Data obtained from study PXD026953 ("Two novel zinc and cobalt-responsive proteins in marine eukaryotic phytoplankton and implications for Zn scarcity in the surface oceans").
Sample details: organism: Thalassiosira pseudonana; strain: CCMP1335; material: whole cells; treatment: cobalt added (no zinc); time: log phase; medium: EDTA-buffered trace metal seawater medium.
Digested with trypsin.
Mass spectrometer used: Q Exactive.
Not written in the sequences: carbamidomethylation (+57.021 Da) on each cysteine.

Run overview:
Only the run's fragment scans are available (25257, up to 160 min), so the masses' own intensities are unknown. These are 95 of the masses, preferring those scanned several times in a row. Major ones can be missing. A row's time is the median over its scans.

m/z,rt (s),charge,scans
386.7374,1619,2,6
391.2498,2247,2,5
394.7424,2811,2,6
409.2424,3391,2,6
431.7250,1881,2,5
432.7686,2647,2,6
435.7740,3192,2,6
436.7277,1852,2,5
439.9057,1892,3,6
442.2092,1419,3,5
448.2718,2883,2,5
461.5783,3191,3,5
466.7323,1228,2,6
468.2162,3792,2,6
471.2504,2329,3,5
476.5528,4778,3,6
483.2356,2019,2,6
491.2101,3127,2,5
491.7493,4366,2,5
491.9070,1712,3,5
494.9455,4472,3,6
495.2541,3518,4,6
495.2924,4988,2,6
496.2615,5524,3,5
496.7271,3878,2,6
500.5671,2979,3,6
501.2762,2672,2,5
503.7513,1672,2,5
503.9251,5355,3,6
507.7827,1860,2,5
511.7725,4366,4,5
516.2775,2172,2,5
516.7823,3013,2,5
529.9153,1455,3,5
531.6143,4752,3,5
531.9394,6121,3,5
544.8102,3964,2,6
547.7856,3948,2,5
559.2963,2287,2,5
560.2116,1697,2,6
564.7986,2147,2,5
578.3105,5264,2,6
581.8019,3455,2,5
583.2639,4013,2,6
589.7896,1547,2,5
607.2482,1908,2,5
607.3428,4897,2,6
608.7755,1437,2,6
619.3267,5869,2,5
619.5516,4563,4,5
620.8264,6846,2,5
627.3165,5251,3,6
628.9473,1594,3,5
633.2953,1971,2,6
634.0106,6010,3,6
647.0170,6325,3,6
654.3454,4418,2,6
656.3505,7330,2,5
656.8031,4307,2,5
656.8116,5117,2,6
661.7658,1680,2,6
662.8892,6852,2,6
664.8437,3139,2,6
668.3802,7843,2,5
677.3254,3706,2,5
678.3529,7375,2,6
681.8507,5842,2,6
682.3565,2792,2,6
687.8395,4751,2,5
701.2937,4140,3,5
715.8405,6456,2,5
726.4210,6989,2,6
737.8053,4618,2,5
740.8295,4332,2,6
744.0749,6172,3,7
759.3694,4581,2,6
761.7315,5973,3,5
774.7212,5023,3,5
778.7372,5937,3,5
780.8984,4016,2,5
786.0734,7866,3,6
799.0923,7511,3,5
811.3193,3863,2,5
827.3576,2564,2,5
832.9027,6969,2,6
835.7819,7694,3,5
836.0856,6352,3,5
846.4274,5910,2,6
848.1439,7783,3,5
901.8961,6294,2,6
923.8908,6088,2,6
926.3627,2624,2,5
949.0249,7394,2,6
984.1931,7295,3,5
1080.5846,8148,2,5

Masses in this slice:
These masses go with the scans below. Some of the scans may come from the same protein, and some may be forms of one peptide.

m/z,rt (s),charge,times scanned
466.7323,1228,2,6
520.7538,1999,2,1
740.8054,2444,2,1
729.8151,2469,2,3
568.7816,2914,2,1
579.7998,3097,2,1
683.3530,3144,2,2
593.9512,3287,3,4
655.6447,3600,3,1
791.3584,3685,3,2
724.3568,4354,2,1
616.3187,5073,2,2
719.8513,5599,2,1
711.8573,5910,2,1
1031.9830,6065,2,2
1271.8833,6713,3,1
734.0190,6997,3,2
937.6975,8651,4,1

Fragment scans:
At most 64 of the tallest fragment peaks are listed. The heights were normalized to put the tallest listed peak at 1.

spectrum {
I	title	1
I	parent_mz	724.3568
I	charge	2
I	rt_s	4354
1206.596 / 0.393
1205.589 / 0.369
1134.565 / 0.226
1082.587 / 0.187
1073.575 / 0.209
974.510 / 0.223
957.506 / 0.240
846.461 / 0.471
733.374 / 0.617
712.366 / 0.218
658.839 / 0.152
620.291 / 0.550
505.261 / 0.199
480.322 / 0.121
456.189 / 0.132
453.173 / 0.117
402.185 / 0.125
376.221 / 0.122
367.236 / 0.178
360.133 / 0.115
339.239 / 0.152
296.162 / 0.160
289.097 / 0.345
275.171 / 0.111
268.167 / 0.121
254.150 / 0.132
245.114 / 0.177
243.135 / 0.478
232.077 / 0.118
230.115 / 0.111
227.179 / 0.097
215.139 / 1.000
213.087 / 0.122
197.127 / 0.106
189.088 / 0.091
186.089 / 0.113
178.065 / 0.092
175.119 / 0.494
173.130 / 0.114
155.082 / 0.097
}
Candidate: ELACQILDETQK
Confidence in the match: very high
Fragment annotation: a2 at 215.14 | y6 at 733.37 | y5 at 620.29 | b2 at 243.14 | y7 at 846.46 | y10 iso1 at 1206.60 | y10 at 1205.59 | CQ internal at 289.10 | y8 at 974.51 | y4 at 505.26 | b3-H2O at 296.16 | b4-H2O at 456.19 | CQI internal at 402.19 | y3 at 376.22 | AC internal at 232.08 | ACQ internal at 360.13 | TQ internal at 230.12 | y2 at 275.17

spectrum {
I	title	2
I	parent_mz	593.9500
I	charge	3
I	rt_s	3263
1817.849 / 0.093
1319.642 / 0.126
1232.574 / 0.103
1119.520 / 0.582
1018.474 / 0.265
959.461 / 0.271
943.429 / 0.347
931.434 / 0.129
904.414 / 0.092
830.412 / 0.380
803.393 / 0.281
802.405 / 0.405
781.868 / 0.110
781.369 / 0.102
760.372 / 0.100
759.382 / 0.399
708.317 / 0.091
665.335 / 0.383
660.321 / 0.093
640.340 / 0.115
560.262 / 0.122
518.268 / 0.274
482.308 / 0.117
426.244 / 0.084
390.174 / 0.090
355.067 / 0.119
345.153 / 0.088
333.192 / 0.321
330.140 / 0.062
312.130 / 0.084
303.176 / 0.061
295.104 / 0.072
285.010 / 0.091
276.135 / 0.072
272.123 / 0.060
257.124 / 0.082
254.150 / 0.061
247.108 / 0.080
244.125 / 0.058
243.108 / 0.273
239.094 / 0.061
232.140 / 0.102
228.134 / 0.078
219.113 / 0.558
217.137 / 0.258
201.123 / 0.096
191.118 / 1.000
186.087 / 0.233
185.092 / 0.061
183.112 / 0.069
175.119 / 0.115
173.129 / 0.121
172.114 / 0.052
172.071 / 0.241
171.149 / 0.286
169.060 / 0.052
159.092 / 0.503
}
Candidate: FAGNASITSEHFNTAGR
Confidence in the match: very high
Fragment annotation: a2 at 191.12 | y10 at 1119.52 | b2 at 219.11 | y7 at 802.41 | y6 at 665.34 | y5 at 518.27 | AGN internal at 243.11 | y9 at 1018.47 | GN internal at 172.07 | NA internal at 186.09 | y8 at 931.43 | y12 at 1319.64 | y10(2+) at 560.26 | SI-CO internal at 173.13 | y1 at 175.12 | y15(2+) iso1 at 781.87 | y2 at 232.14 | y15(2+) at 781.37 | SI internal at 201.12 | y12(2+) at 660.32 | b4 at 390.17 | b3 at 276.14 | SI-H2O internal at 183.11 | GNAS internal at 330.14 | y3 at 303.18

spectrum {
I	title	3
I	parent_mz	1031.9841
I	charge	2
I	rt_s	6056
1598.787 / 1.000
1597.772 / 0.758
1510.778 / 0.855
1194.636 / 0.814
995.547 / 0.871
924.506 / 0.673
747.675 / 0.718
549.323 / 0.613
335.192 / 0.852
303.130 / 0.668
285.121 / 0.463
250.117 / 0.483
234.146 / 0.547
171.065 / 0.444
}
Candidate: TSNYSDSNAQAFLDTLTSK
Confidence in the match: high
Fragment annotation: y15 iso1 at 1598.79 | y9 at 995.55 | y3 at 335.19 | y11 at 1194.64 | y15 at 1597.77 | y8 at 924.51 | b3 at 303.13 | y5 at 549.32 | y2 at 234.15 | b3-H2O at 285.12

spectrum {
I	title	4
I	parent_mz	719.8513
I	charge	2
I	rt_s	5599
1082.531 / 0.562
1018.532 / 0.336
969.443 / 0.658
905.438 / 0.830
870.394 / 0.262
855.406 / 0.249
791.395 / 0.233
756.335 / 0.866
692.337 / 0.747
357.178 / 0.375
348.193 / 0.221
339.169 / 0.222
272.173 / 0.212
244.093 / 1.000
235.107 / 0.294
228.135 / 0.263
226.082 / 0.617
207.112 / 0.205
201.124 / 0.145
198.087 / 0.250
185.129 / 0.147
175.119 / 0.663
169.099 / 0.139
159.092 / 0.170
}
Candidate: QDILNVAEM[+15.9949]YAR
Confidence in the match: very high
Fragment annotation: b2 at 244.09 | y6 at 756.34 | y6-CH4SO at 692.34 | y1 at 175.12 | y8 at 969.44 | b2-H2O at 226.08 | y9 at 1082.53 | b3 at 357.18 | y9-CH4SO at 1018.53 | YA internal at 235.11 | LN internal at 228.14 | y7 at 855.41 | b3-H2O at 339.17 | YA-CO internal at 207.11

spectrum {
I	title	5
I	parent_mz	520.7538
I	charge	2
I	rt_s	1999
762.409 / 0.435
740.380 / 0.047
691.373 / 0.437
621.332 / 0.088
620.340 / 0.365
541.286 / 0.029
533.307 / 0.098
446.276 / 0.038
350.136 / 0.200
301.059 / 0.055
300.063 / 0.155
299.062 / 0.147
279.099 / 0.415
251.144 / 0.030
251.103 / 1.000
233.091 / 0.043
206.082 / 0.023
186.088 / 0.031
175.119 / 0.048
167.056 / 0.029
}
Candidate: DYAASSGTLR
Confidence in the match: very high
Fragment annotation: a2 at 251.10 | y7 at 691.37 | y8 at 762.41 | b2 at 279.10 | y6 at 620.34 | b3 at 350.14 | y5 at 533.31 | y1 at 175.12 | y4 at 446.28

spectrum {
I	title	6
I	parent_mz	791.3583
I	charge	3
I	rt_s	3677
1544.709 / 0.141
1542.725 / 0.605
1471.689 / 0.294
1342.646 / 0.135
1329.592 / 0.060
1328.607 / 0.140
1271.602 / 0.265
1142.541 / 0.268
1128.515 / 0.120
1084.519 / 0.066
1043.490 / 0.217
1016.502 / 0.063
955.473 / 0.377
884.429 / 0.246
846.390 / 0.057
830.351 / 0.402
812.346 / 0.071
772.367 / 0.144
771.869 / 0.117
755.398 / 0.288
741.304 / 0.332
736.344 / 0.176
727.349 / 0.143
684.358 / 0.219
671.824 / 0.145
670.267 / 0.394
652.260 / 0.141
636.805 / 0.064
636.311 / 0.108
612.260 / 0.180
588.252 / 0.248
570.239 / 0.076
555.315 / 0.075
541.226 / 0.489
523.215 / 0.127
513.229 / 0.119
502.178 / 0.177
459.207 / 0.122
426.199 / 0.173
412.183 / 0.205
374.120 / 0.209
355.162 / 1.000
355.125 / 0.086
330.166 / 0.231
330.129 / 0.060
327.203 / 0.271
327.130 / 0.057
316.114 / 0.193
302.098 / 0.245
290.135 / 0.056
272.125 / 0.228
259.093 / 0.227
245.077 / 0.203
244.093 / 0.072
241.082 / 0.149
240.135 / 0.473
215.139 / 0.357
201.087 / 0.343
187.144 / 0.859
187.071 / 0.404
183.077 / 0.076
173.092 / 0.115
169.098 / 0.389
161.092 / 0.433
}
Candidate: TLDEEPTKEVEAEAPAADGEEAA
Confidence in the match: very high
Fragment annotation: PAAD internal at 355.16 | a2 at 187.14 | b14 at 1542.73 | PAADGE internal at 541.23 | APA internal at 240.14 | y2 at 161.09 | y9 at 830.35 | b2 at 215.14 | b13 at 1471.69 | PTK internal at 327.20 | b10 at 1142.54 | b11 at 1271.60 | b5 at 588.25 | DGE internal at 302.10 | b3 at 330.17 | y3-H2O at 272.13 | PTKEVE internal at 684.36 | b9 at 1043.49 | DEE internal at 374.12 | PAADG internal at 412.18 | GEE internal at 316.11 | b13(2+) at 736.34 | b12(2+) at 671.82 | b14(2+) iso1 at 772.37 | b13-H2O(2+) at 727.35 | b12 at 1342.65 | b4 at 459.21 | b14(2+) at 771.87 | b11(2+) at 636.31 | b5-H2O at 570.24 | PTKEV internal at 555.32 | ADG internal at 244.09 | y9-H2O at 812.35 | y14 at 1329.59 | EAE internal at 330.13 | y3 at 290.14

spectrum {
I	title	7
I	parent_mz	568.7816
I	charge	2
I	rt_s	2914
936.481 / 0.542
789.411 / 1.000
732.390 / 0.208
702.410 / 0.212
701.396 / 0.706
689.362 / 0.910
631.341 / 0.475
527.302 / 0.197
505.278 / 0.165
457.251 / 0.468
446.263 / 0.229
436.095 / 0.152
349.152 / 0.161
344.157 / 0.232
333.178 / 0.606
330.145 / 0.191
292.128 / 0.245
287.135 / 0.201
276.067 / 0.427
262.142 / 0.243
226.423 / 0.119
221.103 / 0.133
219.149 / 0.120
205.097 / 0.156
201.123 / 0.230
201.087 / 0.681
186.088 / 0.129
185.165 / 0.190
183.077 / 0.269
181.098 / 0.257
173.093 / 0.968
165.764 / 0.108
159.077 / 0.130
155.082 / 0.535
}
Candidate: EAFGTNAIADK
Confidence in the match: very high
Fragment annotation: y8 at 789.41 | a2 at 173.09 | b2 at 201.09 | y3 at 333.18 | y9 at 936.48 | y6 at 631.34 | b2-H2O at 183.08 | y2 at 262.14 | GTNA internal at 344.16 | y4 at 446.26 | y7 at 732.39 | TNA internal at 287.14 | b3-H2O at 330.15 | FG internal at 205.10 | GT internal at 159.08 | NA internal at 186.09

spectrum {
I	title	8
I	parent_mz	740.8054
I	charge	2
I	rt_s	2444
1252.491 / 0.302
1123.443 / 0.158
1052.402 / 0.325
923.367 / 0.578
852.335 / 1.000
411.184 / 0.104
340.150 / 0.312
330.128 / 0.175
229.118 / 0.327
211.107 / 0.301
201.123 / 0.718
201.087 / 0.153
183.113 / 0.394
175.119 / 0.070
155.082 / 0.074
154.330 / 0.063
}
Candidate: EVEAEAPAADGEEAA and a sodium ion in place of a proton (+21.982 Da), position not fixed by the fragments
Confidence in the match: low
Fragment annotation: y9 at 852.34 | a2 at 201.12 | y10 at 923.37 | b2 at 229.12 | y11 at 1052.40 | b3-H2O at 340.15 | y13 at 1252.49 | b2-H2O at 211.11 | EAE internal at 330.13 | y12 at 1123.44 | EA internal at 201.09 | b4-H2O at 411.18

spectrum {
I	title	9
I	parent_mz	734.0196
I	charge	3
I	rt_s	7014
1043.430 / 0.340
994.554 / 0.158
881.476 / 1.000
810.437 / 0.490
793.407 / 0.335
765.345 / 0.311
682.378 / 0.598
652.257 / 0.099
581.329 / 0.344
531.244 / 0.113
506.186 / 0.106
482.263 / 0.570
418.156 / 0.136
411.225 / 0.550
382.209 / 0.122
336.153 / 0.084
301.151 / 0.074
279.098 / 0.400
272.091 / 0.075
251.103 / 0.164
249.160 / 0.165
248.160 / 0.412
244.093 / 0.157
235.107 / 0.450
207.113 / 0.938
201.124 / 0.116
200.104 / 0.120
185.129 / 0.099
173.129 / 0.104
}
Candidate: AYSSDQIYDYLAQTVAYTK
Confidence in the match: very high
Fragment annotation: y8 at 881.48 | a2 at 207.11 | y6 at 682.38 | y4 at 482.26 | y3 at 411.23 | y7 at 810.44 | b2 at 235.11 | y2 at 248.16 | YD internal at 279.10 | y5 at 581.33 | b9 at 1043.43 | y7-NH3 at 793.41 | b7 at 765.35 | YS internal at 251.10 | y9 at 994.55 | DQ internal at 244.09 | SSDQ internal at 418.16 | AQ internal at 200.10 | TV internal at 201.12 | b5-H2O at 506.19 | TV-CO internal at 173.13 | b6 at 652.26 | LA internal at 185.13 | AYT internal at 336.15 | AQT internal at 301.15

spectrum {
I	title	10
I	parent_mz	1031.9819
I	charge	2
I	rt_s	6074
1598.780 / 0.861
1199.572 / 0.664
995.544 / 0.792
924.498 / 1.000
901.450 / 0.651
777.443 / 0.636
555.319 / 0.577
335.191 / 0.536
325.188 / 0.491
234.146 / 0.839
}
Same precursor as scan 3 and at about the same time. The peaks in common include scan 3's y2, y3, y8 and y9.
Candidate: TSNYSDSNAQAFLDTLTSK
Confidence in the match: high
Fragment annotation: y8 at 924.50 | y2 at 234.15 | y9 at 995.54 | y7 at 777.44 | y3 at 335.19

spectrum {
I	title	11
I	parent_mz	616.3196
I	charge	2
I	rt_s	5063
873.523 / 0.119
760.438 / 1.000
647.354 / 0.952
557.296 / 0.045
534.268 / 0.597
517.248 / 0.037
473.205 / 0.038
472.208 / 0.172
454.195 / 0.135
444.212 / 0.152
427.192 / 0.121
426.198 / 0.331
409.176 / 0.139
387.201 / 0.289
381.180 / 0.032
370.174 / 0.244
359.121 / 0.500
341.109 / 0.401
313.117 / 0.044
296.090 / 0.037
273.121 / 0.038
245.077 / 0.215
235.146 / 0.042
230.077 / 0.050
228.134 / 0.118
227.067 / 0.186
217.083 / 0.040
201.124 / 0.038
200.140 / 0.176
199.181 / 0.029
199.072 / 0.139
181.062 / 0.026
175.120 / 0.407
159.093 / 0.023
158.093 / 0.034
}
Candidate: EDNIIIFPDR
Confidence in the match: very high
Fragment annotation: y6 at 760.44 | y5 at 647.35 | y4 at 534.27 | b3 at 359.12 | y1 at 175.12 | b3-H2O at 341.11 | y3 at 387.20 | y3-NH3 at 370.17 | b2 at 245.08 | b2-H2O at 227.07 | NI-CO internal at 200.14 | b4 at 472.21 | a4 at 444.21 | b4-H2O at 454.20 | y7 at 873.52 | NI internal at 228.13 | DN internal at 230.08 | a2 at 217.08 | y2-NH3 at 273.12 | y1-NH3 at 158.09

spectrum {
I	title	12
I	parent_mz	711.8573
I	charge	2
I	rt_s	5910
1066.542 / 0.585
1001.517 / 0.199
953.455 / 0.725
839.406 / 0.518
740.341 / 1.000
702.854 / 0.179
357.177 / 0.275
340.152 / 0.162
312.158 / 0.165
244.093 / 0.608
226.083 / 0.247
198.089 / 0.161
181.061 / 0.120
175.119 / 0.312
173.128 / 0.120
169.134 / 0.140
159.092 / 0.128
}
Against scan 4, this peptide measures about 15.99 Da lighter. The peaks in common include that scan's b2, b3 and y1. Shifted by that mass: scan 4's y6 to 740.34, y7 to 839.41, y8 to 953.46, y9 to 1066.54.
Candidate: QDILNVAEMYAR
Confidence in the match: very high
Fragment annotation: y6 at 740.34 | y8 at 953.46 | b2 at 244.09 | y9 at 1066.54 | y7 at 839.41 | y1 at 175.12 | b3 at 357.18 | b2-H2O at 226.08 | prec-H2O(2+) at 702.85 | b3-NH3 at 340.15

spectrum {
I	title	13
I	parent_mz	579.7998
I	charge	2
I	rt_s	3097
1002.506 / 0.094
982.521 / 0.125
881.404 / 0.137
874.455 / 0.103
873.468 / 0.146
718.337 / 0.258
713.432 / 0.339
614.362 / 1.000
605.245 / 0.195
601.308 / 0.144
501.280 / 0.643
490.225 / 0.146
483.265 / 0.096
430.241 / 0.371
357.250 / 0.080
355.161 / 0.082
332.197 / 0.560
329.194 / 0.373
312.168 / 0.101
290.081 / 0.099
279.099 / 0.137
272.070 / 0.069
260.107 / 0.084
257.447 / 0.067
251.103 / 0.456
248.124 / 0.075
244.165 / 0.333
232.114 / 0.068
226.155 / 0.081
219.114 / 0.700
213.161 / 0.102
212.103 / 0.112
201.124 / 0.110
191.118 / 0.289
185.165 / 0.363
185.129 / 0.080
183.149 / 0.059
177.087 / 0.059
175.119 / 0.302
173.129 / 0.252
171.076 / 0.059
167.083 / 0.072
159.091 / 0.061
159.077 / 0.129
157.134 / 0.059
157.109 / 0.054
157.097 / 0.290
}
Candidate: GVECVIATPGR
Confidence in the match: very high
Fragment annotation: y6 at 614.36 | y5 at 501.28 | y3 at 329.19 | y4 at 430.24 | y7 at 713.43 | y1 at 175.12 | b2 at 157.10 | y8 at 873.47 | y3-NH3 at 312.17 | y5-H2O at 483.27 | y9 at 1002.51 | y1-H2O at 157.11

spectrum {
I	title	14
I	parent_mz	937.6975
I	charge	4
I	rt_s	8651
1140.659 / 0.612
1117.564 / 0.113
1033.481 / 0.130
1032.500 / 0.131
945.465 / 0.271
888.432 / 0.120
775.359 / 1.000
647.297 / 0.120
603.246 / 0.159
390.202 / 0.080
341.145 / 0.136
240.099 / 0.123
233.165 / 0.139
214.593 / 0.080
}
Candidate: FIDPQDFDFATLDENIHLVEQDLSGLGAEQQDK
Confidence in the match: low
Fragment annotation: y7 at 775.36 | y9 at 945.47 | PQDFD internal at 603.25 | a2 at 233.17 | DPQ internal at 341.15 | y10 at 1032.50 | y5 at 647.30 | y8 at 888.43 | y3 at 390.20

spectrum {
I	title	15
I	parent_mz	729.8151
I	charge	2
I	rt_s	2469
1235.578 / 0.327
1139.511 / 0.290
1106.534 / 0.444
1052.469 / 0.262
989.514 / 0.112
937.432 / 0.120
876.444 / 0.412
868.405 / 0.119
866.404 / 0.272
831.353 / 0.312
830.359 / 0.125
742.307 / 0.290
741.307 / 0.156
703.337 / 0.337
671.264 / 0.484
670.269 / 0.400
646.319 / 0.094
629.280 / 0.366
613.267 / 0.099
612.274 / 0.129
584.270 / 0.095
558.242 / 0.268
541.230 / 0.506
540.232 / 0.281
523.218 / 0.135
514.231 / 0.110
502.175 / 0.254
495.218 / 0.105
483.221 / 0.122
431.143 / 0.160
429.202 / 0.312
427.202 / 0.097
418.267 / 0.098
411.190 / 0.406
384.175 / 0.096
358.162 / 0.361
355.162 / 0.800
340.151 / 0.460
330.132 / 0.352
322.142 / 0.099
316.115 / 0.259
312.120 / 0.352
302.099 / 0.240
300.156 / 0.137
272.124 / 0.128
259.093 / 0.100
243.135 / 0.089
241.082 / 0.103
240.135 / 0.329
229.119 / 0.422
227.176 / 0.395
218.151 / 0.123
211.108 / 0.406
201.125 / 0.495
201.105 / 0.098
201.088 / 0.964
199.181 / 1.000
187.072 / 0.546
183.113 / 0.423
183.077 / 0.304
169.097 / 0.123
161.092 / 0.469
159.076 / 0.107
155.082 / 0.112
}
Compared with scan 6, this peptide measures about 913.44 Da lighter. Recurring here: scan 6's y2 and y9. Moved by the same mass: scan 6's b11 to 358.16 (b3 here), b12 to 429.20 (b4 here), b13 to 558.24 (b5 here), b14 to 629.28 (b6 here).
Candidate: EVEAEAPAADGEEAA
Confidence in the match: very high
Fragment annotation: PAAD internal at 355.16 | PAADGE internal at 541.23 | a2 at 201.13 | y2 at 161.09 | b3-H2O at 340.15 | b2 at 229.12 | b2-H2O at 211.11 | b4-H2O at 411.19 | b6 at 629.28 | b3 at 358.16 | EAE internal at 330.13 | EAE-H2O internal at 312.12 | APA internal at 240.14 | b4 at 429.20 | b5-H2O at 540.23 | b5 at 558.24 | GEE internal at 316.12 | DGE internal at 302.10 | DGEE internal at 431.14 | VEA internal at 300.16 | y3-H2O at 272.12 | y9 at 830.36 | b9 at 868.41

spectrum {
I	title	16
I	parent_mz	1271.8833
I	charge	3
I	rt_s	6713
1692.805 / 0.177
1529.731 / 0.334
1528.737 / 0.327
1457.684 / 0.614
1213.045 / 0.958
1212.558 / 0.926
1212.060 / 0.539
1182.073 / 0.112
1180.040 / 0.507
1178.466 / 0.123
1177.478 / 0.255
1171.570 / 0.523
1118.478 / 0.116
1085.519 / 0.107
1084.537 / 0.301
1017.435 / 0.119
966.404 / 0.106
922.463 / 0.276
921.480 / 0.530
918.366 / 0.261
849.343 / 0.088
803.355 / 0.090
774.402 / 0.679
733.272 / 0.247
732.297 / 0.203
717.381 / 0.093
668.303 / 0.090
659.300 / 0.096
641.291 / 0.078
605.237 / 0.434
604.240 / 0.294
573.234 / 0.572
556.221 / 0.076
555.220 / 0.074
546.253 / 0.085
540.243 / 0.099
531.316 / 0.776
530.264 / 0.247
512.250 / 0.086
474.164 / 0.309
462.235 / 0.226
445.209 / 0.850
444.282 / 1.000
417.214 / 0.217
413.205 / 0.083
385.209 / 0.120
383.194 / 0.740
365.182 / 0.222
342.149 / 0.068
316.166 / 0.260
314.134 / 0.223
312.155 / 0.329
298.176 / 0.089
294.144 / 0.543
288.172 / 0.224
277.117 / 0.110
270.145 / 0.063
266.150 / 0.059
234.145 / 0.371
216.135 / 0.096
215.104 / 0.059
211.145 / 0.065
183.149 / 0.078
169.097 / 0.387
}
Candidate: [+42.0106]-ATPAFECPTDVCPPM[+15.9949]FDQYAGQTSYFGGESPLSK
Confidence in the match: very high
Fragment annotation: y4 at 444.28 | y22(2+) iso1 at 1212.56 | PAFE internal at 445.21 | y5 at 531.32 | b4 at 383.19 | y8 at 774.40 | y14 at 1457.68 | PTDVC internal at 573.23 | b3-H2O at 294.14 | y22(2+) at 1212.06 | y9 at 921.48 | y11 at 1171.57 | PAFEC internal at 605.24 | PA internal at 169.10 | y2 at 234.15 | y15 iso1 at 1529.73 | b3 at 312.16 | y15 at 1528.74 | CPTD internal at 474.16 | y10 at 1084.54 | PAF internal at 316.17 | b5 at 530.26 | PTD internal at 314.13 | b4-H2O at 365.18 | TPAF internal at 417.21 | SPLS internal at 385.21 | b9 at 1017.44 | FE internal at 277.12 | b6 at 659.30 | y2-H2O at 216.14 | y7 at 717.38 | SPL internal at 298.18 | b5-H2O at 512.25 | PTDV internal at 413.21 | b6-H2O at 641.29 | PL-CO internal at 183.15 | PPM[+15.9949] internal at 342.15 | PL internal at 211.15 | TPA internal at 270.15 | b2 at 215.10

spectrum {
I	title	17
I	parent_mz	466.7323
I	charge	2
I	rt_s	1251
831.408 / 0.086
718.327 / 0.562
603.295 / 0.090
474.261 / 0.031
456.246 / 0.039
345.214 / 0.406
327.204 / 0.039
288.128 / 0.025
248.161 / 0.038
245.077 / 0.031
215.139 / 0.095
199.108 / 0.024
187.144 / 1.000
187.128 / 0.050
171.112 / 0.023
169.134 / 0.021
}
Candidate: TLDEEPTK
Confidence in the match: very high
Fragment annotation: a2 at 187.14 | y6 at 718.33 | y3 at 345.21 | b2 at 215.14 | y5 at 603.30 | y7 at 831.41 | y4-H2O at 456.25 | y3-H2O at 327.20 | y2 at 248.16 | y4 at 474.26 | DE internal at 245.08 | PT internal at 199.11 | PT-CO internal at 171.11

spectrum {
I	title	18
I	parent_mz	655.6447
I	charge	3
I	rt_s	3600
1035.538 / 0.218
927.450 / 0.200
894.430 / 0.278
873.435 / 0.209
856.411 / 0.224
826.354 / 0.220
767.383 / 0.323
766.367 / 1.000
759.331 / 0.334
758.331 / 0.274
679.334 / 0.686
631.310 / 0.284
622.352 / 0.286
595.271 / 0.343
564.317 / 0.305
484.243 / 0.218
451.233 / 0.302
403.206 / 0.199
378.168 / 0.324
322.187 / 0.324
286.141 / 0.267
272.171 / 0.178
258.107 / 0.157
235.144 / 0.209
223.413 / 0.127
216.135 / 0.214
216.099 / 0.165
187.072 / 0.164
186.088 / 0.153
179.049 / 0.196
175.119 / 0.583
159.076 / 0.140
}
Candidate: SKPEDGITNEQSDIEFR
Confidence in the match: very high
Fragment annotation: y6 at 766.37 | y5 at 679.33 | y1 at 175.12 | y2 at 322.19 | y4 at 564.32 | y3 at 451.23 | y7 at 894.43 | DGI internal at 286.14 | b2 at 216.14 | TN internal at 216.10 | EQ internal at 258.11

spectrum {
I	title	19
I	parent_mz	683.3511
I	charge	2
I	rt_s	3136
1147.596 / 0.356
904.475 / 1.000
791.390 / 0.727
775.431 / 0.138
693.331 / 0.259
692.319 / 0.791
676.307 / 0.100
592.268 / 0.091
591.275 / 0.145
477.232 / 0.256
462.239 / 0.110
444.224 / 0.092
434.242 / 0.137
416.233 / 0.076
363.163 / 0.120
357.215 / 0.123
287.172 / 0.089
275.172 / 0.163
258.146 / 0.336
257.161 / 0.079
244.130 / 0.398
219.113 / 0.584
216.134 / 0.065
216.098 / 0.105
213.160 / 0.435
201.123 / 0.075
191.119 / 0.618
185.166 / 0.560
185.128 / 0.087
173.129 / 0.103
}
Candidate: FASGVLVTNSDQK
Confidence in the match: very high
Fragment annotation: y8 at 904.48 | y6 at 692.32 | y7 at 791.39 | a2 at 191.12 | b2 at 219.11 | VL-CO internal at 185.17 | VL internal at 213.16 | SGV internal at 244.13 | y11 at 1147.60 | y2-NH3 at 258.15 | y4 at 477.23 | y2 at 275.17 | y5 at 591.28 | b8 at 775.43 | a5 at 434.24 | SGVL internal at 357.22 | b4 at 363.16 | b5 at 462.24 | TN internal at 216.10 | VT-CO internal at 173.13 | b5-H2O at 444.22 | y2-H2O at 257.16 | VT internal at 201.12

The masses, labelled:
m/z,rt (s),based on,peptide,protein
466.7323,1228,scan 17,TLDEEPTK,Urea transporter (B8C8U3)
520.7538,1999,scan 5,DYAASSGTLR,Uncharacterized protein (B8C2T0)
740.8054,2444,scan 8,EVEAEAPAADGEEAA with a sodium ion in place of a proton (+21.982 Da) (unlocalised) (only a guess),"Urea transporter (B8C8U3), if the peptide is right"
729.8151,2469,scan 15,EVEAEAPAADGEEAA,Urea transporter (B8C8U3)
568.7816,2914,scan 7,EAFGTNAIADK,P-type Ca(2+) transporter (B8CBH1)
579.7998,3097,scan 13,GVECVIATPGR,RNA helicase (B8BR52)
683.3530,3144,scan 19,FASGVLVTNSDQK,Uncharacterized protein (B8C2T0)
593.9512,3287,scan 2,FAGNASITSEHFNTAGR,Urea transporter (B8C8U3)
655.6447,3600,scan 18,SKPEDGITNEQSDIEFR,P-type Ca(2+) transporter (B8CBH1)
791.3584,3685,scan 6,TLDEEPTKEVEAEAPAADGEEAA,Urea transporter (B8C8U3)
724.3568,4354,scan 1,ELACQILDETQK,RNA helicase (B8BR52)
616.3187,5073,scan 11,EDNIIIFPDR,P-type Ca(2+) transporter (B8CBH1)
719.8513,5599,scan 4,QDILNVAEM[+15.9949]YAR,P-type Ca(2+) transporter (B8CBH1)
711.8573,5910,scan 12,QDILNVAEMYAR,P-type Ca(2+) transporter (B8CBH1)
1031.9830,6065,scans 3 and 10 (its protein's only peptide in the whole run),TSNYSDSNAQAFLDTLTSK,Glycoside hydrolase (B8LBV8) (rests on one peptide)
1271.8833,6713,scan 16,[+42.0106]-ATPAFECPTDVCPPM[+15.9949]FDQYAGQTSYFGGESPLSK,Urea transporter (B8C8U3)
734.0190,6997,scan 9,AYSSDQIYDYLAQTVAYTK,Urea transporter (B8C8U3)
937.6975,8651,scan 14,FIDPQDFDFATLDENIHLVEQDLSGLGAEQQDK (uncertain),"Urea transporter (B8C8U3), if the peptide is right"

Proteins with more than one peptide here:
- Scans 1 and 13: 2 peptides of RNA helicase (THAPSDRAFT_31037, B8BR52, Thalassiosira pseudonana). These scans cover residues 132-143 and 171-181 of its 480 residues.
- Scans 2, 6, 9, 15, 16 and 17: 6 peptides of Urea transporter (THAPSDRAFT_24250, B8C8U3, Thalassiosira pseudonana). These scans cover residues 2-35, 63-79, 242-260 and 694-716 of its 716 residues. Scans 8 and 14 may belong here too.
- Scans 4, 7, 11, 12 and 18: 4 peptides of P-type Ca(2+) transporter (THAPSDRAFT_264016, B8CBH1, Thalassiosira pseudonana). These scans cover residues 3-19, 21-31, 503-514 and 679-688 of its 957 residues.
- Scans 5 and 19: 2 peptides of Uncharacterized protein (THAPSDRAFT_5394, B8C2T0, Thalassiosira pseudonana). These scans cover residues 70-79 and 120-132 of its 293 residues.